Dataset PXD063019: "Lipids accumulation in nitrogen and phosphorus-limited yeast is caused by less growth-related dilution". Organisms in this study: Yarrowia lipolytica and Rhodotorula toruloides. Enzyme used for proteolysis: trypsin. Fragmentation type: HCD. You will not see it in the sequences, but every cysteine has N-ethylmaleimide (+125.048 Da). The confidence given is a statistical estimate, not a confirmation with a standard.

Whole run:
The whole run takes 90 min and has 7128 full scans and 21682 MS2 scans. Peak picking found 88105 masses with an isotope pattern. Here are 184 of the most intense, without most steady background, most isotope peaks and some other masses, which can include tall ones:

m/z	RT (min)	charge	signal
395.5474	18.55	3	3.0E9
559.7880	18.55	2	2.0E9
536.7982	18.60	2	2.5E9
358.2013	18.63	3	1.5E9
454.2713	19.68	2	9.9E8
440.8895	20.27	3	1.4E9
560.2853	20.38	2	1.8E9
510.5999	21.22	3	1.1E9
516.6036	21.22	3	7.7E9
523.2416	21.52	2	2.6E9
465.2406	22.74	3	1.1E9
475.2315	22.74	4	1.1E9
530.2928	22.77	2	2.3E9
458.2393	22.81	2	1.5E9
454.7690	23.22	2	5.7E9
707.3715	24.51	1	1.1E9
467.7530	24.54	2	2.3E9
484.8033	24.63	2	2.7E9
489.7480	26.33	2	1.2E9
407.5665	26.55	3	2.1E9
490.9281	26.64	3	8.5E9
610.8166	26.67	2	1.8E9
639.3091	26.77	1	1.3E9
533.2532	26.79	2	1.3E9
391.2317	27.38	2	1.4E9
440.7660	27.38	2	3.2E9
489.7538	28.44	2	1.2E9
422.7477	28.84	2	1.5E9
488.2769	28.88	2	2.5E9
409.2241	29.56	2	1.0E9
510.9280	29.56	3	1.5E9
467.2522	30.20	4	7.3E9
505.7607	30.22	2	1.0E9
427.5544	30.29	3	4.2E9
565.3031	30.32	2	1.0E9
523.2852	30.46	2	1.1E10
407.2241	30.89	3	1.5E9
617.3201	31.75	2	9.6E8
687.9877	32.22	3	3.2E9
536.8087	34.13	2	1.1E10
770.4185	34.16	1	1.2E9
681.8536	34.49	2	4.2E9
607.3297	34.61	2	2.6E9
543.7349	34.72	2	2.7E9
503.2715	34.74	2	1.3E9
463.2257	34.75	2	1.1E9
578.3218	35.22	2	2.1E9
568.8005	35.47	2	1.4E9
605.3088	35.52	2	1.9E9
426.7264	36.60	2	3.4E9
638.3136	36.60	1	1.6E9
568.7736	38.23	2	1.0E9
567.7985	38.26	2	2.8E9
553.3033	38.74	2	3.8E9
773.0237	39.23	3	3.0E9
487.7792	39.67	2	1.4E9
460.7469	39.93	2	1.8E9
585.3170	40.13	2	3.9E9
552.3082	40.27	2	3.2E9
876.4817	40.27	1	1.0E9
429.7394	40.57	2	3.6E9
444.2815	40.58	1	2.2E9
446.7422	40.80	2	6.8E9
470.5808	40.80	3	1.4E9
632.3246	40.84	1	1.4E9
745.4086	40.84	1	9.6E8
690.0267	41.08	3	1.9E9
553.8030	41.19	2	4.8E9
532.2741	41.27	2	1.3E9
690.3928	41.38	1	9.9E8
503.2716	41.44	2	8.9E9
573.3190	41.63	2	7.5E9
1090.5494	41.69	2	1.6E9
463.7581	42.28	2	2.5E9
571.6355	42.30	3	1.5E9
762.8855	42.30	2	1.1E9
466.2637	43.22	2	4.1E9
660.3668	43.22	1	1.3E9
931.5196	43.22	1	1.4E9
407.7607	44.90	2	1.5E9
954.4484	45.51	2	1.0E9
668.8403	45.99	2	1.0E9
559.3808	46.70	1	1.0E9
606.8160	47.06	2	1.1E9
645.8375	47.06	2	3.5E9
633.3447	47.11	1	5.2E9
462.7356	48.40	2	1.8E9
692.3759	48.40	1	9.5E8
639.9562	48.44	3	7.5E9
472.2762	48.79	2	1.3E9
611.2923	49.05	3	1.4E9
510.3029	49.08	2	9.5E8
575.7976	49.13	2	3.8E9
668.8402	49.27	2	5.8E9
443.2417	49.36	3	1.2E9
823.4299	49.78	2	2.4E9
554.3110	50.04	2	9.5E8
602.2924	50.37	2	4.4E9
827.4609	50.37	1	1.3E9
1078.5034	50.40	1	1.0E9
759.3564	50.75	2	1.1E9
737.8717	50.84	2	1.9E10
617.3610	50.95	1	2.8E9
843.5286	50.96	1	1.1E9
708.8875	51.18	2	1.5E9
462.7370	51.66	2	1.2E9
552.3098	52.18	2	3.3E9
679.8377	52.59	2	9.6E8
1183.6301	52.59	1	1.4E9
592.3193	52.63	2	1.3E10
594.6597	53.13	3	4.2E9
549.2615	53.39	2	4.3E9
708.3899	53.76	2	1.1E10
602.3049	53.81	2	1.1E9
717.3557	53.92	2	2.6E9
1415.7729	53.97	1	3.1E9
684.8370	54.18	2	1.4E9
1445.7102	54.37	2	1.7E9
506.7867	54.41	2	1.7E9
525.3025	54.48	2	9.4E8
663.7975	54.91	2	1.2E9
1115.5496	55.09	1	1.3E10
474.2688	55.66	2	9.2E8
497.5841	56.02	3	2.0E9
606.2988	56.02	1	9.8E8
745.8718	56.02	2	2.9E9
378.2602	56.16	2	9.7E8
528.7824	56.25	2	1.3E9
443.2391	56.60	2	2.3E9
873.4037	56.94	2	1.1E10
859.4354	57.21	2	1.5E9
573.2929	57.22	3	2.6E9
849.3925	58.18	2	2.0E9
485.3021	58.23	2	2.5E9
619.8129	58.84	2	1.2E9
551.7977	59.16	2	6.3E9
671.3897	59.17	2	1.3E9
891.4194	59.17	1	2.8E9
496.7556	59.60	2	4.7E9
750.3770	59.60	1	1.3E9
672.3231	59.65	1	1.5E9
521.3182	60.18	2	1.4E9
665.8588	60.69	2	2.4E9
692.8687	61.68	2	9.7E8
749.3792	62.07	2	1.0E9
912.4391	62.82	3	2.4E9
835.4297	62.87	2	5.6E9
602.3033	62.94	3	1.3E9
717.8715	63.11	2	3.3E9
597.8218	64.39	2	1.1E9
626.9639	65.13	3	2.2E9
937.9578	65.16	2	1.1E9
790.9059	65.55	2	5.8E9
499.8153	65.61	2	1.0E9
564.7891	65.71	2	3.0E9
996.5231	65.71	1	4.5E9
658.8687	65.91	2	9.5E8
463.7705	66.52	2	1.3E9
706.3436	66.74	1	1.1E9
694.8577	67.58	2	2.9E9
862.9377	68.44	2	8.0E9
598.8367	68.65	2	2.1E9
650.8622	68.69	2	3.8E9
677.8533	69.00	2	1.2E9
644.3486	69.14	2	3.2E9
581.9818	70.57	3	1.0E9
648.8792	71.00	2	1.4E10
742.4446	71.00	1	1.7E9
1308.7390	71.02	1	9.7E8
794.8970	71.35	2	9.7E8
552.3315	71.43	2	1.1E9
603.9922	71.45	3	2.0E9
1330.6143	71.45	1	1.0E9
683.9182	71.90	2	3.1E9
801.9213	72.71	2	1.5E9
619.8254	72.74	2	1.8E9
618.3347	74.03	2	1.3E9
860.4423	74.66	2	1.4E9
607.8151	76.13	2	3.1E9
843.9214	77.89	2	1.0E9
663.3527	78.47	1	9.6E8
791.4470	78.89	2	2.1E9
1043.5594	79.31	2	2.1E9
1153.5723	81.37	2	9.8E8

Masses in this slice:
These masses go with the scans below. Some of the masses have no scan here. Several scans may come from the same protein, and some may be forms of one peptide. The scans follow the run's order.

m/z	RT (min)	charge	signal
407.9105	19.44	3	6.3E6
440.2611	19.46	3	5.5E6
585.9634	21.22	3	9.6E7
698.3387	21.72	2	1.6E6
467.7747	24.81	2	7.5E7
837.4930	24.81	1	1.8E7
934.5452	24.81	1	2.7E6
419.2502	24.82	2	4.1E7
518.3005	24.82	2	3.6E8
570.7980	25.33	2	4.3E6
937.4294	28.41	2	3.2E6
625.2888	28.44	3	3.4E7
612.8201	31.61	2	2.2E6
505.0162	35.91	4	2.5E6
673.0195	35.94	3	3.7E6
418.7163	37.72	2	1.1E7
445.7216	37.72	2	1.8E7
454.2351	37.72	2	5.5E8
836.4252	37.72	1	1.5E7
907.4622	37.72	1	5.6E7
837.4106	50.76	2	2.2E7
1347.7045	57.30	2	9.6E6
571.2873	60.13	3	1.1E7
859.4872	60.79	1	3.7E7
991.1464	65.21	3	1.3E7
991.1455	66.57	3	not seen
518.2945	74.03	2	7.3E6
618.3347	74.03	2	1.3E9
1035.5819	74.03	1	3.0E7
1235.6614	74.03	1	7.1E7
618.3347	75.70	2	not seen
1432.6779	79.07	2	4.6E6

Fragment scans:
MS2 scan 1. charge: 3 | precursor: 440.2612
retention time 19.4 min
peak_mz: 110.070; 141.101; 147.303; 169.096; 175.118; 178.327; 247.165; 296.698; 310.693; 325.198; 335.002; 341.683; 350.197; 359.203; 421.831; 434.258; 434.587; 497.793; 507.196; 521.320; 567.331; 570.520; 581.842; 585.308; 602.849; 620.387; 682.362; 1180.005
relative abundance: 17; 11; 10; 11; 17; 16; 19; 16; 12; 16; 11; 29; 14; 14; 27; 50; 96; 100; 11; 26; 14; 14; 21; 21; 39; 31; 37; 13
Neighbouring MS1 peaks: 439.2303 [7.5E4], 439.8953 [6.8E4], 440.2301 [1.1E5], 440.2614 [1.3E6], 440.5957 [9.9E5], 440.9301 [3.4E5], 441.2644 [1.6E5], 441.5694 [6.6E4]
Identified fragments:
y1	175.118
y3	359.203
y6 2+	350.197
y9 2+	497.793
b2	169.096
b3	325.198
b5	521.320
b6	620.387
b6 2+	310.693
y5-NH3	585.308
y6-NH3	682.362
y6-NH3 2+	341.683
y10-NH3 2+	567.331
y11-NH3 2+	602.849
a2	141.101
prec-H2O 3+	434.258
prec-NH3 3+	434.587
Proposed peptide: PARPVVPSRPSR
Estimated probability: 99%
Runners-up: -
From: Uncharacterized protein (FGENESH: predicted gene_9.258, A0A0K3CPD6)

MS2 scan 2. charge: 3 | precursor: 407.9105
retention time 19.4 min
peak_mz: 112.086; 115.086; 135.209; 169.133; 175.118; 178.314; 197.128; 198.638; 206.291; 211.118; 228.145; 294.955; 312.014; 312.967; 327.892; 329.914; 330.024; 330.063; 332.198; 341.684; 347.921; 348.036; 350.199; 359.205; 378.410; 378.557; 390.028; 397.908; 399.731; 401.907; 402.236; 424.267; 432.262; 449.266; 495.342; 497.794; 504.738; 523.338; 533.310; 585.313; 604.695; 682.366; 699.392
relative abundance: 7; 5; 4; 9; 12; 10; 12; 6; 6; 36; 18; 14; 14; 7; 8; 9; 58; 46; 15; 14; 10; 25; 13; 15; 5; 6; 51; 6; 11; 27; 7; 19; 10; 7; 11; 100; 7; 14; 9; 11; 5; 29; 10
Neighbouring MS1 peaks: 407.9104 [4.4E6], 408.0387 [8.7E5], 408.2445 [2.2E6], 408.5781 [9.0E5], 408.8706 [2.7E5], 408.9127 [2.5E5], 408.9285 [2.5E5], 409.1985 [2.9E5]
Compared with scan 1, the neutral mass is about 97.05 Da lighter. The two peak together, so the shorter may have broken off the longer in the ion source. The peaks in common include scan 1's y1, y3, y6 2+ and y9 2+. Shifted by that mass: scan 1's b3 to 228.145 (b2 here), b5 to 424.267 (b4 here), b6 to 523.338 (b5 here).
Identified fragments:
y1	175.118
y3	359.205
y6	699.392
y6 2+	350.199
y7 2+	399.731
y8 2+	449.266
y9 2+	497.794
y9 3+	332.198
b2	228.145
b4	424.267
b5	523.338
b8 2+	432.262
y5-NH3	585.313
y6-NH3	682.366
y6-NH3 2+	341.684
b2-NH3	211.118
a5	495.342
prec-H2O 3+	401.907
prec-NH3 3+	402.236
internal PV-CO	169.133
internal PV	197.128
immonium R-NH3	112.086
Proposed peptide: ARPVVPSRPSR
Estimated probability: 99%
Runners-up: -
From: Uncharacterized protein (FGENESH: predicted gene_9.258, A0A0K3CPD6)

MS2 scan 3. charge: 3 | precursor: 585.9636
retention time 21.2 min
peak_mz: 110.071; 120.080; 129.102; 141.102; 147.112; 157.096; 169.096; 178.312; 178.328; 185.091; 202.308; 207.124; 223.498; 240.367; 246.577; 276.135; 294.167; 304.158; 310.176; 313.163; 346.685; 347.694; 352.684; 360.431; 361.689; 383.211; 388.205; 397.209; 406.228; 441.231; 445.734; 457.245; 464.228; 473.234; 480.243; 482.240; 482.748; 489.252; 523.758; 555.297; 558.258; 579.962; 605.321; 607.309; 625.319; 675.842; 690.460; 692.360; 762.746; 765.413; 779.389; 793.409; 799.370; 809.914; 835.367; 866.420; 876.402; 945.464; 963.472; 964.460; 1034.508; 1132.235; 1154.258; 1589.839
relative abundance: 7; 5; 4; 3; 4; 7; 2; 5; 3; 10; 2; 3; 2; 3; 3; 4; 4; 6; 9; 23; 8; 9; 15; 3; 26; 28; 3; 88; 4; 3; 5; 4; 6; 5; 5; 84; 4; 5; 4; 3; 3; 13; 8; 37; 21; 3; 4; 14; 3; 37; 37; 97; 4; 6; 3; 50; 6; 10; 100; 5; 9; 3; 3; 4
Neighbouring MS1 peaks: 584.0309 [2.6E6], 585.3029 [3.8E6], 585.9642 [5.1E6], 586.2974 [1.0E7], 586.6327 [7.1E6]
Identified fragments:
y1	147.112
y4	406.228
y6	605.321
y7	692.360
y7 2+	346.685
y8	779.389
y9	866.420
y10	963.472
y10 2+	482.240
y11	1034.508
y16 2+	809.914
b2	294.167
b3	441.231
b5	625.319
b5 2+	313.163
b6 2+	361.689
b7	793.409
b7 2+	397.209
b8 2+	445.734
b9 2+	489.252
y1-H2O	129.102
y10-H2O	945.464
y10-H2O 2+	473.234
b5-H2O	607.309
b5-H2O 2+	304.158
b6-H2O 2+	352.684
b7-H2O 2+	388.205
b9-H2O 2+	480.243
b10-H2O 2+	523.758
a7	765.413
prec-H2O 3+	579.962
internal PA-CO	141.102
internal PS-CO	157.096
internal PA	169.096
internal PS	185.091
immonium H	110.071
immonium F	120.080
Proposed peptide: HRFPSPAPSSSAQSTAK
Estimated probability: 99%
Runners-up: -
From: Uncharacterized protein (FGENESH: predicted gene_9.258, A0A0K3CPD6)

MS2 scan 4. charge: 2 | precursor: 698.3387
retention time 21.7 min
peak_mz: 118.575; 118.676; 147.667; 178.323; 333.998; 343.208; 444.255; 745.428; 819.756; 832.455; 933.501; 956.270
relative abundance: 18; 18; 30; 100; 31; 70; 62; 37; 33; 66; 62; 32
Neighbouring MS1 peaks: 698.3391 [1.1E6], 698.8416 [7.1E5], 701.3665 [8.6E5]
Identified fragments:
y3	343.208
y4	444.255
y7	745.428
y8	832.455
y9	933.501
Proposed peptide: SSSSNTSSTLTPAR
Estimated probability: 90%
Runners-up: -
From: Proteophosphoglycan ppg4 (FGENESH: predicted gene_16.146, A0A0K3CNP3)

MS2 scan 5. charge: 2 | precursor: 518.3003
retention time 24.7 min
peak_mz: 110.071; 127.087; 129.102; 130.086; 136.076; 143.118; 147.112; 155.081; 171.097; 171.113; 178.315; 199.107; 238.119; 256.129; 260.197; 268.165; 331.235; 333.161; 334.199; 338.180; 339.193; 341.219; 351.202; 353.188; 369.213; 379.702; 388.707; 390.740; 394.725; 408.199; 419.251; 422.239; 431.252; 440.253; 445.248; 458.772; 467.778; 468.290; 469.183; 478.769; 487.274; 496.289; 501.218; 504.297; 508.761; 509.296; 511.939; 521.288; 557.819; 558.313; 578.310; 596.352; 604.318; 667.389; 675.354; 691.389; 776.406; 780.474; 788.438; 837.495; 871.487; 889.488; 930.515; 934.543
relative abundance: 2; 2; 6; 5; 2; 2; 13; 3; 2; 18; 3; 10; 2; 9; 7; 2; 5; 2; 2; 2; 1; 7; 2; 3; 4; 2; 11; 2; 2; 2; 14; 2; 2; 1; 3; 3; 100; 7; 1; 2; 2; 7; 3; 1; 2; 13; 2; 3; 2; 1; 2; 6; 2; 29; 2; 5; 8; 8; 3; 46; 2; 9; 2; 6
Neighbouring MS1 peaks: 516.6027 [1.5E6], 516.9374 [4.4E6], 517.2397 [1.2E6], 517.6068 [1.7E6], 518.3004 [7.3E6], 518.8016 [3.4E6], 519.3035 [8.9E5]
Identified fragments:
y1	147.112
y2	260.197
y3	331.235
y4	468.290
y5	596.352
y6	667.389
y6 2+	334.199
y7	780.474
y7 2+	390.740
y8	837.495
y8 2+	419.251
y9	934.543
y9 2+	467.778
b2	199.107
b3	256.129
b4	369.213
b5	440.253
b7 2+	353.188
b8	776.406
b8 2+	388.707
b9	889.488
b9 2+	445.248
y1-H2O	129.102
y1-NH3	130.086
b3-H2O	238.119
b4-H2O	351.202
b5-H2O	422.239
b8-H2O 2+	379.702
b9-H2O	871.487
a2	171.113
a4	341.219
prec-H2O 2+	509.296
internal PG-CO	127.087
internal PG	155.081
internal PGL	268.165
internal AQHA	408.199
internal PGLAQH	604.318
immonium H	110.071
Proposed peptide: TPGLAQHAIK
Estimated probability: 99%
Runners-up: -
From: BY PROTMAP: gi|472587108|gb|EMS24607.1| T-complex protein 1 subunit theta [Rhodosporidium toruloides NP11] gi|647394706|emb|CDR35939.1| RHTO0S01e10594g1_1 [Rhodosporidium toruloides] (FGENESH: predicted gene_2.419, A0A0K3C6U1)

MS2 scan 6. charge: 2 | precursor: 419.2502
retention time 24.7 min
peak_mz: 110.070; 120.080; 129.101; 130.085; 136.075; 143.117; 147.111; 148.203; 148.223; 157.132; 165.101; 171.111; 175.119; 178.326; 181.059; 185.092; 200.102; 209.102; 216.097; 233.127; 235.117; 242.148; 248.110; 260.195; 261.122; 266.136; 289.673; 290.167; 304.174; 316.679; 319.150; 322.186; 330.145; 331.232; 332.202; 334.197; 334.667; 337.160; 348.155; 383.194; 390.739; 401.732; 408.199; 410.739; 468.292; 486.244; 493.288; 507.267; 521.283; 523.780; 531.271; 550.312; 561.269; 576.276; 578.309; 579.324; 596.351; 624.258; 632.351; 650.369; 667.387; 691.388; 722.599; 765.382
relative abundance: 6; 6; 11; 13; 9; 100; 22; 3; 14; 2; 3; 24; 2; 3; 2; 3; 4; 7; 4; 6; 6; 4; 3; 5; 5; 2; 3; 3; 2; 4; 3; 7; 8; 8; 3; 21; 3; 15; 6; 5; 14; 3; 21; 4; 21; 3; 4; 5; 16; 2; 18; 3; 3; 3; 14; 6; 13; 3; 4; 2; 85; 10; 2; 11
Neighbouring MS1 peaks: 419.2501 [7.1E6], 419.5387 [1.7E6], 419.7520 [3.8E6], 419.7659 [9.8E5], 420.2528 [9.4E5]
Compared with scan 5, this peptide measures about 198.10 Da lighter. The two peak together, so the shorter may have broken off the longer in the ion source. Shared peaks include scan 5's y1, y2, y3, y4, y5, y6, y6 2+ and y7 2+. Shifted by that mass: scan 5's b4 to 171.111 (b2 here), b5 to 242.148 (b3 here), b8 to 578.309 (b6 here), b9 to 691.388 (b7 here).
Identified fragments:
y1	147.111
y2	260.195
y3	331.232
y4	468.292
y5	596.351
y6	667.387
y6 2+	334.197
y7 2+	390.739
b2	171.111
b3	242.148
b5	507.267
b6	578.309
b7	691.388
y1-H2O	129.101
y1-NH3	130.085
y5-NH3	579.324
y5-NH3 2+	290.167
y6-NH3	650.369
b6-NH3	561.269
a2	143.117
a6	550.312
prec-NH3 2+	410.739
internal AQ	200.102
internal HA	209.102
internal HAI	322.186
internal AQH	337.160
internal AQHA	408.199
immonium H	110.070
Proposed peptide: GLAQHAIK
Estimated probability: 99%
Runners-up: -
From: BY PROTMAP: gi|472587108|gb|EMS24607.1| T-complex protein 1 subunit theta [Rhodosporidium toruloides NP11] gi|647394706|emb|CDR35939.1| RHTO0S01e10594g1_1 [Rhodosporidium toruloides] (FGENESH: predicted gene_2.419, A0A0K3C6U1)

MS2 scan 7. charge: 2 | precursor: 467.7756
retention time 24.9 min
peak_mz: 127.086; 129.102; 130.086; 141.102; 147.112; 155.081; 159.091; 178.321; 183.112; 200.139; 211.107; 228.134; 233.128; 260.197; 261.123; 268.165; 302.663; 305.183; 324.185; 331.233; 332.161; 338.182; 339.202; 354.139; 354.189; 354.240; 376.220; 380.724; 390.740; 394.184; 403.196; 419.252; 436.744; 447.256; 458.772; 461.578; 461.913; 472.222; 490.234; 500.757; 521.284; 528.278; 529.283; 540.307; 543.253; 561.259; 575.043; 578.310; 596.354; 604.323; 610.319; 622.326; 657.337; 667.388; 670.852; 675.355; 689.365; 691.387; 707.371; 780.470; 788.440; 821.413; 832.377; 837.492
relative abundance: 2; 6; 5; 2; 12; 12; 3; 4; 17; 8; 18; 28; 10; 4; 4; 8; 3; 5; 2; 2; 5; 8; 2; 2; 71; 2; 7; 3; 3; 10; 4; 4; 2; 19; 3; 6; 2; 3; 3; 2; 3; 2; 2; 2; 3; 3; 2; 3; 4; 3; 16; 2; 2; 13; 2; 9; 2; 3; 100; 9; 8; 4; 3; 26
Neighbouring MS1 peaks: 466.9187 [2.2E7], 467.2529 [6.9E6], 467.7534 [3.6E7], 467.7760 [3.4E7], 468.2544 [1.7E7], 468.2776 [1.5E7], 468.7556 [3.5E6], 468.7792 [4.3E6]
Against scan 6, the neutral mass is about 97.05 Da heavier. The two peak together, so the shorter may have broken off the longer in the ion source. Recurring here: that scan's y1, y2, y3, y5, y6 and y7 2+. Moved by the same mass: scan 6's b2 to 268.165 (b3 here), b3 to 339.202 (b4 here), b5 to 604.323 (b6 here), b6 to 675.355 (b7 here), b7 to 788.440 (b8 here).
Identified fragments:
y1	147.112
y2	260.197
y3	331.233
y5	596.354
y6	667.388
y7	780.470
y7 2+	390.740
y8	837.492
y8 2+	419.252
b2	155.081
b3	268.165
b4	339.202
b6	604.323
b6 2+	302.663
b7	675.355
b7 2+	338.182
b8	788.440
y1-H2O	129.102
y1-NH3	130.086
a2	127.086
prec-H2O 2+	458.772
Proposed peptide: PGLAQHAIK
Estimated probability: 99%
Runners-up: -
From: BY PROTMAP: gi|472587108|gb|EMS24607.1| T-complex protein 1 subunit theta [Rhodosporidium toruloides NP11] gi|647394706|emb|CDR35939.1| RHTO0S01e10594g1_1 [Rhodosporidium toruloides] (FGENESH: predicted gene_2.419, A0A0K3C6U1)

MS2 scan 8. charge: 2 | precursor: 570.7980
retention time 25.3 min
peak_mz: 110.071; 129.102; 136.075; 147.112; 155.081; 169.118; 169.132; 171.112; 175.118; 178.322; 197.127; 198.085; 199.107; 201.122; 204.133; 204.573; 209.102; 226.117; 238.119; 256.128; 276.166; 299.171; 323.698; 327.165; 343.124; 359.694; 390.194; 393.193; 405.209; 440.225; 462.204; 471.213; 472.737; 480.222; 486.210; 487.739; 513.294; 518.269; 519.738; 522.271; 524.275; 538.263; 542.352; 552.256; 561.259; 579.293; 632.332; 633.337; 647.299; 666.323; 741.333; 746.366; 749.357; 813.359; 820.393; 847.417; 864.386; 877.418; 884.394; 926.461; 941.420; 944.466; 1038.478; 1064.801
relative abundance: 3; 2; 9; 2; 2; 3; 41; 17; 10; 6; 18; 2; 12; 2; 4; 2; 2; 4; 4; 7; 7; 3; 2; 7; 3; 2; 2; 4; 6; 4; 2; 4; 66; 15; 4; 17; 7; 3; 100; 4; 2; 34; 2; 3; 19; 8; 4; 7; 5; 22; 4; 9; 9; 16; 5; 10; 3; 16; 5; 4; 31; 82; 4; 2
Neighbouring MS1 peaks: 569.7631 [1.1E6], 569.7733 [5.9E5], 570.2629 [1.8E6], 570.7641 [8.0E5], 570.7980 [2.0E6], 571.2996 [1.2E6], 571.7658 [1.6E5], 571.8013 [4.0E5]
Identified fragments:
y1	147.112
y2	204.133
y4	390.194
y6	647.299
y7	746.366
y8	847.417
y9	944.466
y9 2+	472.737
y10 2+	522.271
b2	197.127
y1-H2O	129.102
y9-H2O	926.461
b3-H2O	276.166
a2	169.132
Proposed peptide: PVPTVEQGEGK
Estimated probability: 99%
Runners-up: -
From: Proteophosphoglycan ppg4 (FGENESH: predicted gene_16.146, A0A0K3CNP3)

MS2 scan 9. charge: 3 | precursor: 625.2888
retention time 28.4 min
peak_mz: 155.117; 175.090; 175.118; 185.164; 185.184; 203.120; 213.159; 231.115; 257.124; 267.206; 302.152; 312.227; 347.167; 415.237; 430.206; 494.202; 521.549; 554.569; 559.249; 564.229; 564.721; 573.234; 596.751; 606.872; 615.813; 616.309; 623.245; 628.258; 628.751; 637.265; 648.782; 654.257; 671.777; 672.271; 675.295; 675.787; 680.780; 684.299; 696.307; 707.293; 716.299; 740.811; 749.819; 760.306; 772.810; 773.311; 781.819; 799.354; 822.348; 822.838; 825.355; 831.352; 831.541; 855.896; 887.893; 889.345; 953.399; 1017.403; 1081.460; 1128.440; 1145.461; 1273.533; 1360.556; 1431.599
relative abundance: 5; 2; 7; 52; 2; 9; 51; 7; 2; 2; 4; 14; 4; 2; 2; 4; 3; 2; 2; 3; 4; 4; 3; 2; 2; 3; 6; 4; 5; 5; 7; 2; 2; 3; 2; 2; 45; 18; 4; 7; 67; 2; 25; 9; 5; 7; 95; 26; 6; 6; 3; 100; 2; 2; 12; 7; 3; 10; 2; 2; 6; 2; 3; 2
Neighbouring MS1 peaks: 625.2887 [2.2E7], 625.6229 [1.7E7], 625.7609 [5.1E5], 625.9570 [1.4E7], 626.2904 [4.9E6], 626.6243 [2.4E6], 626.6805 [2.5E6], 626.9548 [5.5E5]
Identified fragments:
y1	175.118
y3	347.167
y4	494.202
y5	623.245
y6	760.306
y7	889.345
y8	1017.403
y9	1145.461
y9 2+	573.234
y10 2+	637.265
y11	1360.556
y11 2+	680.780
y12	1431.599
y12 2+	716.299
y13 2+	781.819
y13 3+	521.549
y14 2+	831.352
y14 3+	554.569
y15 2+	887.893
b2	213.159
b3	312.227
y4-CH4SO	430.206
y5-CH4SO	559.249
y6-CH4SO	696.307
y8-CH4SO	953.399
y9-CH4SO	1081.460
y9-NH3	1128.440
y9-H2O 2+	564.229
y9-NH3 2+	564.721
y10-H2O 2+	628.258
y10-NH3 2+	628.751
y11-CH4SO 2+	648.782
y11-H2O 2+	671.777
y11-NH3 2+	672.271
y12-CH4SO 2+	684.299
y12-H2O 2+	707.293
y13-CH4SO 2+	749.819
y13-H2O 2+	772.810
y13-NH3 2+	773.311
y14-CH4SO 2+	799.354
y14-H2O 2+	822.348
y14-NH3 2+	822.838
y15-CH4SO 2+	855.896
a2	185.164
internal VM-CO	203.120
internal VM	231.115
internal QQ	257.124
internal VMA	302.152
internal LVMA	415.237
Proposed peptide: VLVMASQQQEHEM(+15.99)GDR
Estimated probability: 99%
Runners-up: -
From: BY PROTMAP: gi|472587108|gb|EMS24607.1| T-complex protein 1 subunit theta [Rhodosporidium toruloides NP11] gi|647394706|emb|CDR35939.1| RHTO0S01e10594g1_1 [Rhodosporidium toruloides] (FGENESH: predicted gene_2.419, A0A0K3C6U1)

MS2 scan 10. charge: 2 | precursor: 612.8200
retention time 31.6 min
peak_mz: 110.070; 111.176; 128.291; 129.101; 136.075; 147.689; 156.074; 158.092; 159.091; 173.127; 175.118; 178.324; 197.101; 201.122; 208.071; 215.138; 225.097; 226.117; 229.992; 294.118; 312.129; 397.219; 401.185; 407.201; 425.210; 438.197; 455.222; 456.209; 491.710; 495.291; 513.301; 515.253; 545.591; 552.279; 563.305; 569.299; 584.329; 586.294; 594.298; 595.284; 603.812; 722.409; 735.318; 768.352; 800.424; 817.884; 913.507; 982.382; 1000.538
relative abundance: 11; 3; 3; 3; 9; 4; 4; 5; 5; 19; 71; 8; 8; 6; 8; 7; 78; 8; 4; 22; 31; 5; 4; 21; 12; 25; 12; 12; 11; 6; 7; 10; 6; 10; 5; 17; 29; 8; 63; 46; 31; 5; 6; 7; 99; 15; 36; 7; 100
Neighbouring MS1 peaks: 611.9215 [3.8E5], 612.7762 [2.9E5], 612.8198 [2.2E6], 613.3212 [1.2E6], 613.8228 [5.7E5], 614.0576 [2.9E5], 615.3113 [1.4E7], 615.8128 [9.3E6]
Identified fragments:
y1	175.118
y7	800.424
y8	913.507
y9	1000.538
y10 2+	569.299
b2	225.097
b3	312.129
b4	425.210
y1-NH3	158.092
b3-H2O	294.118
b4-H2O	407.201
a2	197.101
a4	397.219
prec-H2O 2+	603.812
internal SL-CO	173.127
internal SL	201.122
immonium H	110.070
Proposed peptide: SHSLPTNALER
Estimated probability: 95%
Runners-up: -
From: HECT-like Ubiquitin-conjugating enzyme (E2)-binding-domain containing protein (AAT19DRAFT_11460, A0A2S9ZWU9)

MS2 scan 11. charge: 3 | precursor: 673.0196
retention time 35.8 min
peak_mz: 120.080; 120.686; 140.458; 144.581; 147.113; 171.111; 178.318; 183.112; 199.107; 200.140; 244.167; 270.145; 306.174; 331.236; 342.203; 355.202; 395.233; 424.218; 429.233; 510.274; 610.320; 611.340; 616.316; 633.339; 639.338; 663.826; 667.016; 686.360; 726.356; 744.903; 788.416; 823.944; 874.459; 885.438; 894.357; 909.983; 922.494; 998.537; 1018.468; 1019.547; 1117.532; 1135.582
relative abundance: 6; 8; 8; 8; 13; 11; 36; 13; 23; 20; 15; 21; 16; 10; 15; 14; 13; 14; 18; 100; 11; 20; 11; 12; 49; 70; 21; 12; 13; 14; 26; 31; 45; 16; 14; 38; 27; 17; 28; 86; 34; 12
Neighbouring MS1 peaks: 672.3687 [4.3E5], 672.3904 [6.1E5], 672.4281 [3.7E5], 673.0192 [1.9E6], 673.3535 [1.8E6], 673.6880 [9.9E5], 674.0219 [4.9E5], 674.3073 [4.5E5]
Identified fragments:
y1	147.113
y5	611.340
y5 2+	306.174
y6	726.356
y8	922.494
y9	1019.547
y9 2+	510.274
y13 2+	744.903
y14 2+	788.416
y15 2+	823.944
y16 2+	874.459
y17 2+	909.983
y18 3+	639.338
b2	199.107
b3	270.145
b9	885.438
y12-H2O 2+	686.360
b5-H2O	424.218
b7-H2O	610.320
a2	171.111
prec-H2O 3+	667.016
Proposed peptide: TPATASVEQLPPVDHGNRK
Estimated probability: 99%
Runners-up: -
From: Uncharacterized protein (FGENESH: predicted gene_9.258, A0A0K3CPD6)

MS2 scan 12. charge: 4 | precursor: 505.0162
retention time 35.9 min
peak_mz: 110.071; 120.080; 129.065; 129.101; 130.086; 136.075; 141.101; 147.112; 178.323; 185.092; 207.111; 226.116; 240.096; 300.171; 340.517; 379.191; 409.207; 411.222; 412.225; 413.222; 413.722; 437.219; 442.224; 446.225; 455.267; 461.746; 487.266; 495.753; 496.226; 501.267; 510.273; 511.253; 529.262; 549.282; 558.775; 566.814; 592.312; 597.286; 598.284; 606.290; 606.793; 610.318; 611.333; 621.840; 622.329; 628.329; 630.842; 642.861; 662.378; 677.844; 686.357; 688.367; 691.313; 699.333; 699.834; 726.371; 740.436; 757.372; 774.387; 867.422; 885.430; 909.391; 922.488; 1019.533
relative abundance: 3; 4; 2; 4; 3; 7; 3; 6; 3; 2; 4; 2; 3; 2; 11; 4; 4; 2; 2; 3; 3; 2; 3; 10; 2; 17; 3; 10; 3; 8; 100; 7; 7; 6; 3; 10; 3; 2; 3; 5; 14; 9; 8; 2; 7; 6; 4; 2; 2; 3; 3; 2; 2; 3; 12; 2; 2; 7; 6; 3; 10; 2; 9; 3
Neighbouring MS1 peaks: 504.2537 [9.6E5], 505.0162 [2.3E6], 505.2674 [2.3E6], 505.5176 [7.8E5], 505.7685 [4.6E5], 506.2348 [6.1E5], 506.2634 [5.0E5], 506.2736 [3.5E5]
The same neutral mass as scan 11, in a different charge state and at about the same time. The peaks in common include scan 11's b9, y1, y5, y6, y8, y9 and y9 2+.
Identified fragments:
y1	147.112
y5	611.333
y6	726.371
y7 2+	413.222
y8	922.488
y8 2+	461.746
y9	1019.533
y9 2+	510.273
y9 3+	340.517
y10 2+	566.814
y11 2+	630.842
b5	442.224
b6	529.262
b7	628.329
b8	757.372
b9	885.430
y1-H2O	129.101
y1-NH3	130.086
y9-H2O 2+	501.267
y11-H2O 2+	621.840
y11-NH3 2+	622.329
y12-H2O 2+	686.357
b6-H2O	511.253
b7-H2O	610.318
b9-H2O	867.422
internal PPVD	409.207
immonium H	110.071
Proposed peptide: TPATASVEQLPPVDHGNRK
Estimated probability: 99%
Runners-up: -
From: Uncharacterized protein (FGENESH: predicted gene_9.258, A0A0K3CPD6)

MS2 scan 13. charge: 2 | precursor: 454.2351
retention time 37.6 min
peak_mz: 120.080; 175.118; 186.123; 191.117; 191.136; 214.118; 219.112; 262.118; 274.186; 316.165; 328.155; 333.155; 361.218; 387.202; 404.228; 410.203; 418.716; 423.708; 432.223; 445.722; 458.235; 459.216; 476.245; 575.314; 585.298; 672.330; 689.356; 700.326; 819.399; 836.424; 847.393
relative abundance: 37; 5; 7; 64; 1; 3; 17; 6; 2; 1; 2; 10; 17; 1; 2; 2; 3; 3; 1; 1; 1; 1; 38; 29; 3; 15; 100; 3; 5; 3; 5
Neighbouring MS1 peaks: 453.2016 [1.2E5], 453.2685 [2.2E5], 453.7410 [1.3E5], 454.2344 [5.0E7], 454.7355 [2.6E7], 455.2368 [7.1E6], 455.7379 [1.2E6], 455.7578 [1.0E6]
Identified fragments:
y1	175.118
y2	274.186
y3	361.218
y4	476.245
y5	575.314
y6	689.356
y7	836.424
y7 2+	418.716
b2	219.112
b3	333.155
b4	432.223
y4-H2O	458.235
y4-NH3	459.216
y6-NH3	672.330
y7-NH3	819.399
y7-NH3 2+	410.203
a2	191.117
a4	404.228
prec-NH3 2+	445.722
internal NV-CO	186.123
internal NV	214.118
internal FN	262.118
immonium F	120.080
Proposed peptide: AFNVDSVR
Estimated probability: 99%
Runners-up: -
From: BY PROTMAP: gi|472587108|gb|EMS24607.1| T-complex protein 1 subunit theta [Rhodosporidium toruloides NP11] gi|647394706|emb|CDR35939.1| RHTO0S01e10594g1_1 [Rhodosporidium toruloides] (FGENESH: predicted gene_2.419, A0A0K3C6U1)

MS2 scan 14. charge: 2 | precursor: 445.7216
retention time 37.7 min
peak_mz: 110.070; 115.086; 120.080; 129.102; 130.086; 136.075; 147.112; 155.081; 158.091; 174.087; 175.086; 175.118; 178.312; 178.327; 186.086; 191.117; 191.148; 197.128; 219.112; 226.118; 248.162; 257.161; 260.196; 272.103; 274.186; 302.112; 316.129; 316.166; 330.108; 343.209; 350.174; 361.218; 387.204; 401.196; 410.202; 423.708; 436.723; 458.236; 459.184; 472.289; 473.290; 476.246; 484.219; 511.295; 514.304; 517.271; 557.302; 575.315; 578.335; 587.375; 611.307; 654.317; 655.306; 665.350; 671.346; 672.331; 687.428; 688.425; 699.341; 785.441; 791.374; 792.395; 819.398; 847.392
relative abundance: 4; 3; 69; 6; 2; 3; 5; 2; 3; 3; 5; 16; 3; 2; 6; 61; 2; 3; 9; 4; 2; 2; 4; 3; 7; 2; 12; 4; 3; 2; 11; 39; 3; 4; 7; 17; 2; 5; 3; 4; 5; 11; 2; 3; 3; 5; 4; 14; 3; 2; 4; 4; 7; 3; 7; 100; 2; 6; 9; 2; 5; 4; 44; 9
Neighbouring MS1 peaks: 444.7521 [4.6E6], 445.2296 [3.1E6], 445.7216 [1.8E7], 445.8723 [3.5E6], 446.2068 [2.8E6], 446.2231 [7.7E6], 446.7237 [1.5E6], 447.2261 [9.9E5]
Compared with scan 13, this peptide measures about 17.03 Da lighter. Recurring here: that scan's b2, y1, y2, y3, y4 and y5. Shifted by that mass, divided by the ion's charge: scan 13's b3 to 316.129, y6 to 672.331, y7 to 819.398, y7 2+ to 410.202.
Identified fragments:
y1	175.118
y2	274.186
y3	361.218
y4	476.246
y5	575.315
y6	672.331
y7	819.398
y7 2+	410.202
b2	219.112
b3	316.129
y1-NH3	158.091
y2-NH3	257.161
y3-H2O	343.209
y4-H2O	458.236
y5-H2O	557.302
y6-H2O	654.317
y6-NH3	655.306
y7-H2O 2+	401.196
a2	191.117
internal FN(-17.03)VD	459.184
immonium F	120.080
Proposed peptide: AFN(-17.03)VDSVR
Estimated probability: 90%
Runners-up: -
From: BY PROTMAP: gi|472587108|gb|EMS24607.1| T-complex protein 1 subunit theta [Rhodosporidium toruloides NP11] gi|647394706|emb|CDR35939.1| RHTO0S01e10594g1_1 [Rhodosporidium toruloides] (FGENESH: predicted gene_2.419, A0A0K3C6U1)

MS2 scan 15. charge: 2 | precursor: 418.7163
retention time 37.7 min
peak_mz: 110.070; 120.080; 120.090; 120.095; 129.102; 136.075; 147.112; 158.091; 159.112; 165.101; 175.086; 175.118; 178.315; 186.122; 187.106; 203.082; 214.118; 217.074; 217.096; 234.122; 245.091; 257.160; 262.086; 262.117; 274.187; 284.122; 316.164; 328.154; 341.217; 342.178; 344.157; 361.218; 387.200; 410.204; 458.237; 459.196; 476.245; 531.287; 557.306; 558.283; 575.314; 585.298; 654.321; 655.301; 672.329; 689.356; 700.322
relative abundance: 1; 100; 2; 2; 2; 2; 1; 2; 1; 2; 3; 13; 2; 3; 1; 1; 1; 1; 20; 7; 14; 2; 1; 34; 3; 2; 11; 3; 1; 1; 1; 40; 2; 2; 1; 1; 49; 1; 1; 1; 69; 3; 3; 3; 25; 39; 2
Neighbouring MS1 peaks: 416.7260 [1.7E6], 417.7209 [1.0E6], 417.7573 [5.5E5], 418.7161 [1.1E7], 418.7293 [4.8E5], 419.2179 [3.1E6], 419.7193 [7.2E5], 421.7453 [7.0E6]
Relative to scan 13, this peptide measures about 71.04 Da lighter. The two peak together, so the shorter may have broken off the longer in the ion source. Recurring here: scan 13's y1, y2, y3, y4, y5 and y6. Shifted by that mass: scan 13's b3 to 262.117 (b2 here).
Identified fragments:
y1	175.118
y2	274.187
y3	361.218
y4	476.245
y5	575.314
y6	689.356
b2	262.117
y1-NH3	158.091
y2-NH3	257.160
y4-H2O	458.237
y5-H2O	557.306
y5-NH3	558.283
y6-NH3	672.329
b2-NH3	245.091
b3-NH3	344.157
a2	234.122
prec-NH3 2+	410.204
internal SV-CO	159.112
internal NV-CO	186.122
internal SV	187.106
internal NV	214.118
immonium F	120.080
Proposed peptide: FNVDSVR
Estimated probability: 99%
Runners-up: -
From: BY PROTMAP: gi|472587108|gb|EMS24607.1| T-complex protein 1 subunit theta [Rhodosporidium toruloides NP11] gi|647394706|emb|CDR35939.1| RHTO0S01e10594g1_1 [Rhodosporidium toruloides] (FGENESH: predicted gene_2.419, A0A0K3C6U1)

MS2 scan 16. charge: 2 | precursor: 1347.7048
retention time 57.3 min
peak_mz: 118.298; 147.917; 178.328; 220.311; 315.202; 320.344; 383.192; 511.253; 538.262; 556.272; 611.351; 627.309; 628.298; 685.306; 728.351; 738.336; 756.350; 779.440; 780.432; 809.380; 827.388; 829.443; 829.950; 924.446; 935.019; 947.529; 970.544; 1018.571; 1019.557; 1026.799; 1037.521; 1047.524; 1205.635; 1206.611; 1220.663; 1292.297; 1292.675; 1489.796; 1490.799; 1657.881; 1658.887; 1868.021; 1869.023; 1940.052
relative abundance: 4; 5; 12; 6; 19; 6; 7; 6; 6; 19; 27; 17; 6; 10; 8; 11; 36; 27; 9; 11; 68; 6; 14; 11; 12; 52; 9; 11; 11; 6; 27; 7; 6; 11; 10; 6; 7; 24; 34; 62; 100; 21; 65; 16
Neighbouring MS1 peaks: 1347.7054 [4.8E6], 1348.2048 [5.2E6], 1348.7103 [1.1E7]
Identified fragments:
y3	315.202
y6	611.351
y8	779.440
y10	947.529
y11	1018.571
y13	1220.663
y16	1489.796
y18	1657.881
y18 2+	829.443
y20	1868.021
b7	556.272
b8	627.309
b9	756.350
b10	827.388
b11	924.446
b12	1037.521
b7-H2O	538.262
b9-H2O	738.336
b10-H2O	809.380
y16 13C	1490.799
y18 13C	1658.887
Proposed peptide: AAGVEGAAEAPIPAPTATTAPAPAPAQPAK
Estimated probability: 90%
Runners-up: -
From: Uncharacterized protein (FGENESH: predicted gene_9.258, A0A0K3CPD6)

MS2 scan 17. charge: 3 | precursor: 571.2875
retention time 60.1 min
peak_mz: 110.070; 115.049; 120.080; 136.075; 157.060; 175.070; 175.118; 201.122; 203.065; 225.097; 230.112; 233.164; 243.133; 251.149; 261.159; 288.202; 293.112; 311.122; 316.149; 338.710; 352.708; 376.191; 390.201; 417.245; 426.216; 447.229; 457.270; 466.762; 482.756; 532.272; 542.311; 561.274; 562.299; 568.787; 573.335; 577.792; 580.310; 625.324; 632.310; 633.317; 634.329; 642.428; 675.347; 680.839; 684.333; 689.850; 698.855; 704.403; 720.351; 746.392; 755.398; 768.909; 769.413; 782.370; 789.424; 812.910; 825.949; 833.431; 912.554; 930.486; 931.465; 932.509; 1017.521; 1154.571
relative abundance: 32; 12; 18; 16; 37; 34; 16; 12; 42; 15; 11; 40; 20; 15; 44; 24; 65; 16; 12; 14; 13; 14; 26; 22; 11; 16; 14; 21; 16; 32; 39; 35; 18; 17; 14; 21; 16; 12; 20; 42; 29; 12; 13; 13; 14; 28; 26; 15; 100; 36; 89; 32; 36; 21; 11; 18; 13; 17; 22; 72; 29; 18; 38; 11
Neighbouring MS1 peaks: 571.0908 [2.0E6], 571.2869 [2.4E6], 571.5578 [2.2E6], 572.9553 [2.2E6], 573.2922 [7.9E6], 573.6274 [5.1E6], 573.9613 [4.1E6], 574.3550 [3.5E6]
Identified fragments:
y1	175.118
y2	288.202
y3	417.245
y4	532.272
y5	633.317
y6	720.351
y7	833.431
y8	930.486
y9	1017.521
y10	1154.571
y10 2+	577.792
y11 2+	634.329
y12 2+	698.855
y13 2+	755.398
y14 2+	812.910
b2	203.065
b3	316.149
b7	782.370
y10-H2O 2+	568.787
y11-H2O 2+	625.324
y12-H2O 2+	689.850
y13-H2O 2+	746.392
a2	175.070
internal LS	201.122
internal HS	225.097
internal LE	243.133
internal IH	251.149
immonium H	110.070
Proposed peptide: SDLEIHSPLSTDELR
Estimated probability: 99%
Runners-up: -
From: HECT-like Ubiquitin-conjugating enzyme (E2)-binding-domain containing protein (AAT19DRAFT_11460, A0A2S9ZWU9)

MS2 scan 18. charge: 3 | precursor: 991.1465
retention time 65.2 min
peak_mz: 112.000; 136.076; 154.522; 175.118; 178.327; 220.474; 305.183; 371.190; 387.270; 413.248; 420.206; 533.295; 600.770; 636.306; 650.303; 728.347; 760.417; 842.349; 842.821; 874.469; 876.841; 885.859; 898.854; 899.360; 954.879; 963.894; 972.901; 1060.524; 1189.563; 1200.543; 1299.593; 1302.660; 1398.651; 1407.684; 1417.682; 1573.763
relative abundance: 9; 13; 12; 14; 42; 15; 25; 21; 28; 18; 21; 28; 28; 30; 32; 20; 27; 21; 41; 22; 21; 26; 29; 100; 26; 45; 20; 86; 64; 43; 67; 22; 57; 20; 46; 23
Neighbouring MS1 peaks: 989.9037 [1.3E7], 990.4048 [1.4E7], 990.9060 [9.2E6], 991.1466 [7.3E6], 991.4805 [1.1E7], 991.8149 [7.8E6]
Identified fragments:
y3	305.183
y4	420.206
y5	533.295
y8	760.417
y9	874.469
y11	1060.524
y12	1189.563
y13	1302.660
y14	1417.682
y16	1573.763
b11	1200.543
b11 2+	600.770
b12	1299.593
b12 2+	650.303
b13	1398.651
b14 2+	728.347
internal DGVV	371.190
immonium Y	136.076
Proposed peptide: LYAAHQQTDDGVVGVDIEGENGGILDASK
Estimated probability: 90%
Runners-up: -
From: BY PROTMAP: gi|472587108|gb|EMS24607.1| T-complex protein 1 subunit theta [Rhodosporidium toruloides NP11] gi|647394706|emb|CDR35939.1| RHTO0S01e10594g1_1 [Rhodosporidium toruloides] (FGENESH: predicted gene_2.419, A0A0K3C6U1)

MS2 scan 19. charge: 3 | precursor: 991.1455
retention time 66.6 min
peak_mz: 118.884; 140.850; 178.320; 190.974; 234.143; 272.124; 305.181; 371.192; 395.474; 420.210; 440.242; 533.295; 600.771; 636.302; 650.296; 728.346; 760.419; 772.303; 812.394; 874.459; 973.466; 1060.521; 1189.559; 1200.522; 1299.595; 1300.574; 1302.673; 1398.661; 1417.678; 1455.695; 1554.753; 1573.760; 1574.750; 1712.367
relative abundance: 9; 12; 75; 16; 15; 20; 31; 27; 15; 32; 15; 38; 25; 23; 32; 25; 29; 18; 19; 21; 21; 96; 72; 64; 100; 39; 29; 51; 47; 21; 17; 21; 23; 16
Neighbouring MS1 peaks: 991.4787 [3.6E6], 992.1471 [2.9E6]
The same precursor as scan 18. The peaks in common include scan 18's y5, y8, y9, y11, y12, y13, y14 and y16.
Identified fragments:
y2	234.143
y3	305.181
y4	420.210
y5	533.295
y8	760.419
y9	874.459
y11	1060.521
y12	1189.559
y13	1302.673
y14	1417.678
y16	1573.760
b7	812.394
b11	1200.522
b11 2+	600.771
b12	1299.595
b12 2+	650.296
b13	1398.661
b14	1455.695
b14 2+	728.346
b15	1554.753
internal DGV	272.124
internal DGVV	371.192
y16 13C	1574.750
Proposed peptide: LYAAHQQTDDGVVGVDIEGENGGILDASK
Estimated probability: 99%
Runners-up: -
From: BY PROTMAP: gi|472587108|gb|EMS24607.1| T-complex protein 1 subunit theta [Rhodosporidium toruloides NP11] gi|647394706|emb|CDR35939.1| RHTO0S01e10594g1_1 [Rhodosporidium toruloides] (FGENESH: predicted gene_2.419, A0A0K3C6U1)

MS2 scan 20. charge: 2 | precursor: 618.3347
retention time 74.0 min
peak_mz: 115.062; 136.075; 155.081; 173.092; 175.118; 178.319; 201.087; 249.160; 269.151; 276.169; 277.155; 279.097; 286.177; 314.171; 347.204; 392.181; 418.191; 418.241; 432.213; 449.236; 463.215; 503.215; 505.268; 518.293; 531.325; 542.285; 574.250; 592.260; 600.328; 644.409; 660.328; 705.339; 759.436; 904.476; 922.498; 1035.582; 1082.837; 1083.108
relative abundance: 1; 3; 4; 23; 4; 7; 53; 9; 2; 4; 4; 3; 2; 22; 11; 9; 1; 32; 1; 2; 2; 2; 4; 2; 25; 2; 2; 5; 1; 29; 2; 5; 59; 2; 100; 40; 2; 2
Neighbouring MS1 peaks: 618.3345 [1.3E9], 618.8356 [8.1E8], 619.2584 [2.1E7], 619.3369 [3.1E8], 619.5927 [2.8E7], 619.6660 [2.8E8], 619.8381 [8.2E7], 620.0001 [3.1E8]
Identified fragments:
y1	175.118
y2	276.169
y3	347.204
y4	418.241
y5	531.325
y6	644.409
y7	759.436
y8	922.498
y9	1035.582
y9 2+	518.293
b2	201.087
b3	314.171
b5	592.260
b6	705.339
b5-H2O	574.250
a2	173.092
a3	286.177
internal IY-CO	249.160
internal IY	277.155
internal YD	279.097
internal IYD	392.181
internal IYDL	505.268
immonium Y	136.075
Proposed peptide: AEIYDLLAATR
Estimated probability: 99%
Runners-up: -
From: BY PROTMAP: gi|472587108|gb|EMS24607.1| T-complex protein 1 subunit theta [Rhodosporidium toruloides NP11] gi|647394706|emb|CDR35939.1| RHTO0S01e10594g1_1 [Rhodosporidium toruloides] (FGENESH: predicted gene_2.419, A0A0K3C6U1)

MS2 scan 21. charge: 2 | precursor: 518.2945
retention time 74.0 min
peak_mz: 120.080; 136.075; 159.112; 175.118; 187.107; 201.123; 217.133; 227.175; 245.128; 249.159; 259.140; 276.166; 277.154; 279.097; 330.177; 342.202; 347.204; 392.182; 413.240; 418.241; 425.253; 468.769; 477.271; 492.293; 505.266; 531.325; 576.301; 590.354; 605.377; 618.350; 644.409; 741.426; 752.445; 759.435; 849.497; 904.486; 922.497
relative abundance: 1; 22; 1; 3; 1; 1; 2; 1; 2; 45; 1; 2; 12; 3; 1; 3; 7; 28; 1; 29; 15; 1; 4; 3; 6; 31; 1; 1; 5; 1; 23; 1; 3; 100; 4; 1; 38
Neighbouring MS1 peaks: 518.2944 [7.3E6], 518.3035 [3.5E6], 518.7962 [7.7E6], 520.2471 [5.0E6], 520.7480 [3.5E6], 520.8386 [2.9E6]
Against scan 20, this peptide measures about 200.08 Da lighter. The two peak together, so the shorter may have broken off the longer in the ion source. Recurring here: that scan's y1, y2, y3, y4, y5, y6, y7 and y8. Moved by the same mass: that scan's b5 to 392.182 (b3 here), b6 to 505.266 (b4 here).
Identified fragments:
y1	175.118
y2	276.166
y3	347.204
y4	418.241
y5	531.325
y6	644.409
y7	759.435
y8	922.497
b2	277.154
b3	392.182
b4	505.266
b5	618.350
y3-NH3	330.177
y7-H2O	741.426
y8-H2O	904.486
a2	249.159
a4	477.271
a5	590.354
internal LL	227.175
internal YD	279.097
internal DLL	342.202
internal DLLA	413.240
immonium Y	136.075
Proposed peptide: IYDLLAATR
Estimated probability: 99%
Runners-up: -
From: BY PROTMAP: gi|472587108|gb|EMS24607.1| T-complex protein 1 subunit theta [Rhodosporidium toruloides NP11] gi|647394706|emb|CDR35939.1| RHTO0S01e10594g1_1 [Rhodosporidium toruloides] (FGENESH: predicted gene_2.419, A0A0K3C6U1)

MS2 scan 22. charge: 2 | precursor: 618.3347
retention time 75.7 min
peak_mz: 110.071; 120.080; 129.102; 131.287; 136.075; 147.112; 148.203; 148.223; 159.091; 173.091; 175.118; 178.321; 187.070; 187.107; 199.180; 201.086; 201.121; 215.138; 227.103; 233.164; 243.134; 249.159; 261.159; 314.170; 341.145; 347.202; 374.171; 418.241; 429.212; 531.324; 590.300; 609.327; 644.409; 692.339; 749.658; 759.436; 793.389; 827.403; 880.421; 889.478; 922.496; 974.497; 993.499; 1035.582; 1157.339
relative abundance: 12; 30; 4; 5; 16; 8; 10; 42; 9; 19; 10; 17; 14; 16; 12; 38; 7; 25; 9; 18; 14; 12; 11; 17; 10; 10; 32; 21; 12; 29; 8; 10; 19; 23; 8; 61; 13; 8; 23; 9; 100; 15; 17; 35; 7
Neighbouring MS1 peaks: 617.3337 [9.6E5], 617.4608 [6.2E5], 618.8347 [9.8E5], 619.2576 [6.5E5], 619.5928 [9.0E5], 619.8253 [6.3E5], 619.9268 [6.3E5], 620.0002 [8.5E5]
The same precursor as scan 20, but 2 min later. Recurring here: that scan's y1, y3, y4, y5, y6, y7, y8 and y9.
Identified fragments:
y1	175.118
y3	347.202
y4	418.241
y5	531.324
y6	644.409
y7	759.436
y8	922.496
y9	1035.582
b2	201.086
b3	314.170
a2	173.091
prec-H2O 2+	609.327
internal EI-CO	215.138
internal EI	243.134
immonium Y	136.075
Proposed peptide: AEIYDLLAATR
Estimated probability: 99%
Runners-up: -
From: BY PROTMAP: gi|472587108|gb|EMS24607.1| T-complex protein 1 subunit theta [Rhodosporidium toruloides NP11] gi|647394706|emb|CDR35939.1| RHTO0S01e10594g1_1 [Rhodosporidium toruloides] (FGENESH: predicted gene_2.419, A0A0K3C6U1)

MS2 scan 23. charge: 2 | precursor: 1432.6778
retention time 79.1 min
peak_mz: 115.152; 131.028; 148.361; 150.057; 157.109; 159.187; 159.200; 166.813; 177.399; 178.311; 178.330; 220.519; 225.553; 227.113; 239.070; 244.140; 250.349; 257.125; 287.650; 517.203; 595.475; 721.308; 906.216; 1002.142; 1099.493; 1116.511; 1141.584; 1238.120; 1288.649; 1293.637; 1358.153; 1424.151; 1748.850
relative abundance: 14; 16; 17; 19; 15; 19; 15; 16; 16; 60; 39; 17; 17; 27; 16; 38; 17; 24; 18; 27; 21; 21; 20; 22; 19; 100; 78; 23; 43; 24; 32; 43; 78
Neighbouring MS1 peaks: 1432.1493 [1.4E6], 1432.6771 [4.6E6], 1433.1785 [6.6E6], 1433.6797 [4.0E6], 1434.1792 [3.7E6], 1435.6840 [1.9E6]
Identified fragments:
y1	150.057
y5	721.308
y9	1116.511
b2	244.140
b11	1141.584
b12	1288.649
b17	1748.850
b24 2+	1293.637
b25 2+	1358.153
y4-H2O	517.203
y9-NH3	1099.493
b2-NH3	227.113
prec-NH3 2+	1424.151
internal QQ	257.125
Proposed peptide: SRPPLTTSVSDFGTSTNPALNWQQEM
Estimated probability: 90%
Runners-up: -
From: Proteophosphoglycan ppg4 (FGENESH: predicted gene_16.146, A0A0K3CNP3)

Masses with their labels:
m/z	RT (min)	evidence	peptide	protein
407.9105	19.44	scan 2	ARPVVPSRPSR	Uncharacterized protein (A0A0K3CPD6)
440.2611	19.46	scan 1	PARPVVPSRPSR	Uncharacterized protein (A0A0K3CPD6)
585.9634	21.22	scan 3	HRFPSPAPSSSAQSTAK	Uncharacterized protein (A0A0K3CPD6)
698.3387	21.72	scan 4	SSSSNTSSTLTPAR	Proteophosphoglycan ppg4 (A0A0K3CNP3)
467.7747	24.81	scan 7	PGLAQHAIK	BY PROTMAP: gi|472587108|gb|EMS24607.1| T-complex protein 1 subunit theta [Rhodosporidium toruloides NP11] gi|647394706|emb|CDR35939.1| RHTO0S01e10594g1_1 [Rhodosporidium toruloides] (A0A0K3C6U1)
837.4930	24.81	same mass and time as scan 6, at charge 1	GLAQHAIK	BY PROTMAP: gi|472587108|gb|EMS24607.1| T-complex protein 1 subunit theta [Rhodosporidium toruloides NP11] gi|647394706|emb|CDR35939.1| RHTO0S01e10594g1_1 [Rhodosporidium toruloides] (A0A0K3C6U1)
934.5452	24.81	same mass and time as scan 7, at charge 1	PGLAQHAIK	BY PROTMAP: gi|472587108|gb|EMS24607.1| T-complex protein 1 subunit theta [Rhodosporidium toruloides NP11] gi|647394706|emb|CDR35939.1| RHTO0S01e10594g1_1 [Rhodosporidium toruloides] (A0A0K3C6U1)
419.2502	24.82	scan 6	GLAQHAIK	BY PROTMAP: gi|472587108|gb|EMS24607.1| T-complex protein 1 subunit theta [Rhodosporidium toruloides NP11] gi|647394706|emb|CDR35939.1| RHTO0S01e10594g1_1 [Rhodosporidium toruloides] (A0A0K3C6U1)
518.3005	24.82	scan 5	TPGLAQHAIK	BY PROTMAP: gi|472587108|gb|EMS24607.1| T-complex protein 1 subunit theta [Rhodosporidium toruloides NP11] gi|647394706|emb|CDR35939.1| RHTO0S01e10594g1_1 [Rhodosporidium toruloides] (A0A0K3C6U1)
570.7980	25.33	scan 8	PVPTVEQGEGK	Proteophosphoglycan ppg4 (A0A0K3CNP3)
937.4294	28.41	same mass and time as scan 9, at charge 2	VLVMASQQQEHEM(+15.99)GDR	BY PROTMAP: gi|472587108|gb|EMS24607.1| T-complex protein 1 subunit theta [Rhodosporidium toruloides NP11] gi|647394706|emb|CDR35939.1| RHTO0S01e10594g1_1 [Rhodosporidium toruloides] (A0A0K3C6U1)
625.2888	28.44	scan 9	VLVMASQQQEHEM(+15.99)GDR	BY PROTMAP: gi|472587108|gb|EMS24607.1| T-complex protein 1 subunit theta [Rhodosporidium toruloides NP11] gi|647394706|emb|CDR35939.1| RHTO0S01e10594g1_1 [Rhodosporidium toruloides] (A0A0K3C6U1)
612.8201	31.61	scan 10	SHSLPTNALER	HECT-like Ubiquitin-conjugating enzyme (E2)-binding-domain containing protein (A0A2S9ZWU9)
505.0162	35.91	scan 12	TPATASVEQLPPVDHGNRK	Uncharacterized protein (A0A0K3CPD6)
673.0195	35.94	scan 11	TPATASVEQLPPVDHGNRK	Uncharacterized protein (A0A0K3CPD6)
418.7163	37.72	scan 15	FNVDSVR	BY PROTMAP: gi|472587108|gb|EMS24607.1| T-complex protein 1 subunit theta [Rhodosporidium toruloides NP11] gi|647394706|emb|CDR35939.1| RHTO0S01e10594g1_1 [Rhodosporidium toruloides] (A0A0K3C6U1)
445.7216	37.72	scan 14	AFN(-17.03)VDSVR	BY PROTMAP: gi|472587108|gb|EMS24607.1| T-complex protein 1 subunit theta [Rhodosporidium toruloides NP11] gi|647394706|emb|CDR35939.1| RHTO0S01e10594g1_1 [Rhodosporidium toruloides] (A0A0K3C6U1)
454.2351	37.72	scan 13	AFNVDSVR	BY PROTMAP: gi|472587108|gb|EMS24607.1| T-complex protein 1 subunit theta [Rhodosporidium toruloides NP11] gi|647394706|emb|CDR35939.1| RHTO0S01e10594g1_1 [Rhodosporidium toruloides] (A0A0K3C6U1)
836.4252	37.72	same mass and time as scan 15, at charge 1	FNVDSVR	BY PROTMAP: gi|472587108|gb|EMS24607.1| T-complex protein 1 subunit theta [Rhodosporidium toruloides NP11] gi|647394706|emb|CDR35939.1| RHTO0S01e10594g1_1 [Rhodosporidium toruloides] (A0A0K3C6U1)
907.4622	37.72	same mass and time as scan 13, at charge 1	AFNVDSVR	BY PROTMAP: gi|472587108|gb|EMS24607.1| T-complex protein 1 subunit theta [Rhodosporidium toruloides NP11] gi|647394706|emb|CDR35939.1| RHTO0S01e10594g1_1 [Rhodosporidium toruloides] (A0A0K3C6U1)
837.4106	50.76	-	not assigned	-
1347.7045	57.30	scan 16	AAGVEGAAEAPIPAPTATTAPAPAPAQPAK	Uncharacterized protein (A0A0K3CPD6)
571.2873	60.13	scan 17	SDLEIHSPLSTDELR	HECT-like Ubiquitin-conjugating enzyme (E2)-binding-domain containing protein (A0A2S9ZWU9)
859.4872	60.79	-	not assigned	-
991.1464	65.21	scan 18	LYAAHQQTDDGVVGVDIEGENGGILDASK	BY PROTMAP: gi|472587108|gb|EMS24607.1| T-complex protein 1 subunit theta [Rhodosporidium toruloides NP11] gi|647394706|emb|CDR35939.1| RHTO0S01e10594g1_1 [Rhodosporidium toruloides] (A0A0K3C6U1)
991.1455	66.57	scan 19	LYAAHQQTDDGVVGVDIEGENGGILDASK	BY PROTMAP: gi|472587108|gb|EMS24607.1| T-complex protein 1 subunit theta [Rhodosporidium toruloides NP11] gi|647394706|emb|CDR35939.1| RHTO0S01e10594g1_1 [Rhodosporidium toruloides] (A0A0K3C6U1)
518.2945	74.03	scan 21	IYDLLAATR	BY PROTMAP: gi|472587108|gb|EMS24607.1| T-complex protein 1 subunit theta [Rhodosporidium toruloides NP11] gi|647394706|emb|CDR35939.1| RHTO0S01e10594g1_1 [Rhodosporidium toruloides] (A0A0K3C6U1)
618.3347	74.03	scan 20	AEIYDLLAATR	BY PROTMAP: gi|472587108|gb|EMS24607.1| T-complex protein 1 subunit theta [Rhodosporidium toruloides NP11] gi|647394706|emb|CDR35939.1| RHTO0S01e10594g1_1 [Rhodosporidium toruloides] (A0A0K3C6U1)
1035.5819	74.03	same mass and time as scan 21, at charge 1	IYDLLAATR	BY PROTMAP: gi|472587108|gb|EMS24607.1| T-complex protein 1 subunit theta [Rhodosporidium toruloides NP11] gi|647394706|emb|CDR35939.1| RHTO0S01e10594g1_1 [Rhodosporidium toruloides] (A0A0K3C6U1)
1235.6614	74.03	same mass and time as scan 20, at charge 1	AEIYDLLAATR	BY PROTMAP: gi|472587108|gb|EMS24607.1| T-complex protein 1 subunit theta [Rhodosporidium toruloides NP11] gi|647394706|emb|CDR35939.1| RHTO0S01e10594g1_1 [Rhodosporidium toruloides] (A0A0K3C6U1)
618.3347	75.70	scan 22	AEIYDLLAATR	BY PROTMAP: gi|472587108|gb|EMS24607.1| T-complex protein 1 subunit theta [Rhodosporidium toruloides NP11] gi|647394706|emb|CDR35939.1| RHTO0S01e10594g1_1 [Rhodosporidium toruloides] (A0A0K3C6U1)
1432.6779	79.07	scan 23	SRPPLTTSVSDFGTSTNPALNWQQEM	Proteophosphoglycan ppg4 (A0A0K3CNP3)

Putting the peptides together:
- Scans 1, 2, 3, 11, 12 and 16: 5 peptides of Uncharacterized protein (FGENESH: predicted gene_9.258, A0A0K3CPD6). These scans cover residues 114-132, 266-295, 302-313 and 506-522 of its 931 residues.
- Scans 4, 8 and 23: 3 peptides of Proteophosphoglycan ppg4 (FGENESH: predicted gene_16.146, A0A0K3CNP3). These scans cover residues 80-90, 281-306 and 320-333 of its 434 residues.
- Scans 5, 6, 7, 9, 13, 14, 15, 18, 19, 20, 21 and 22: 9 peptides of BY PROTMAP: gi|472587108|gb|EMS24607.1| T-complex protein 1 subunit theta [Rhodosporidium toruloides NP11] gi|647394706|emb|CDR35939.1| RHTO0S01e10594g1_1 [Rhodosporidium toruloides] (FGENESH: predicted gene_2.419, A0A0K3C6U1). These scans cover residues 93-108, 205-212, 439-448 and 476-515 of its 555 residues.
- Scans 10 and 17: 2 peptides of HECT-like Ubiquitin-conjugating enzyme (E2)-binding-domain containing protein (AAT19DRAFT_11460, A0A2S9ZWU9). These scans cover residues 655-665 and 804-818 of its 1144 residues.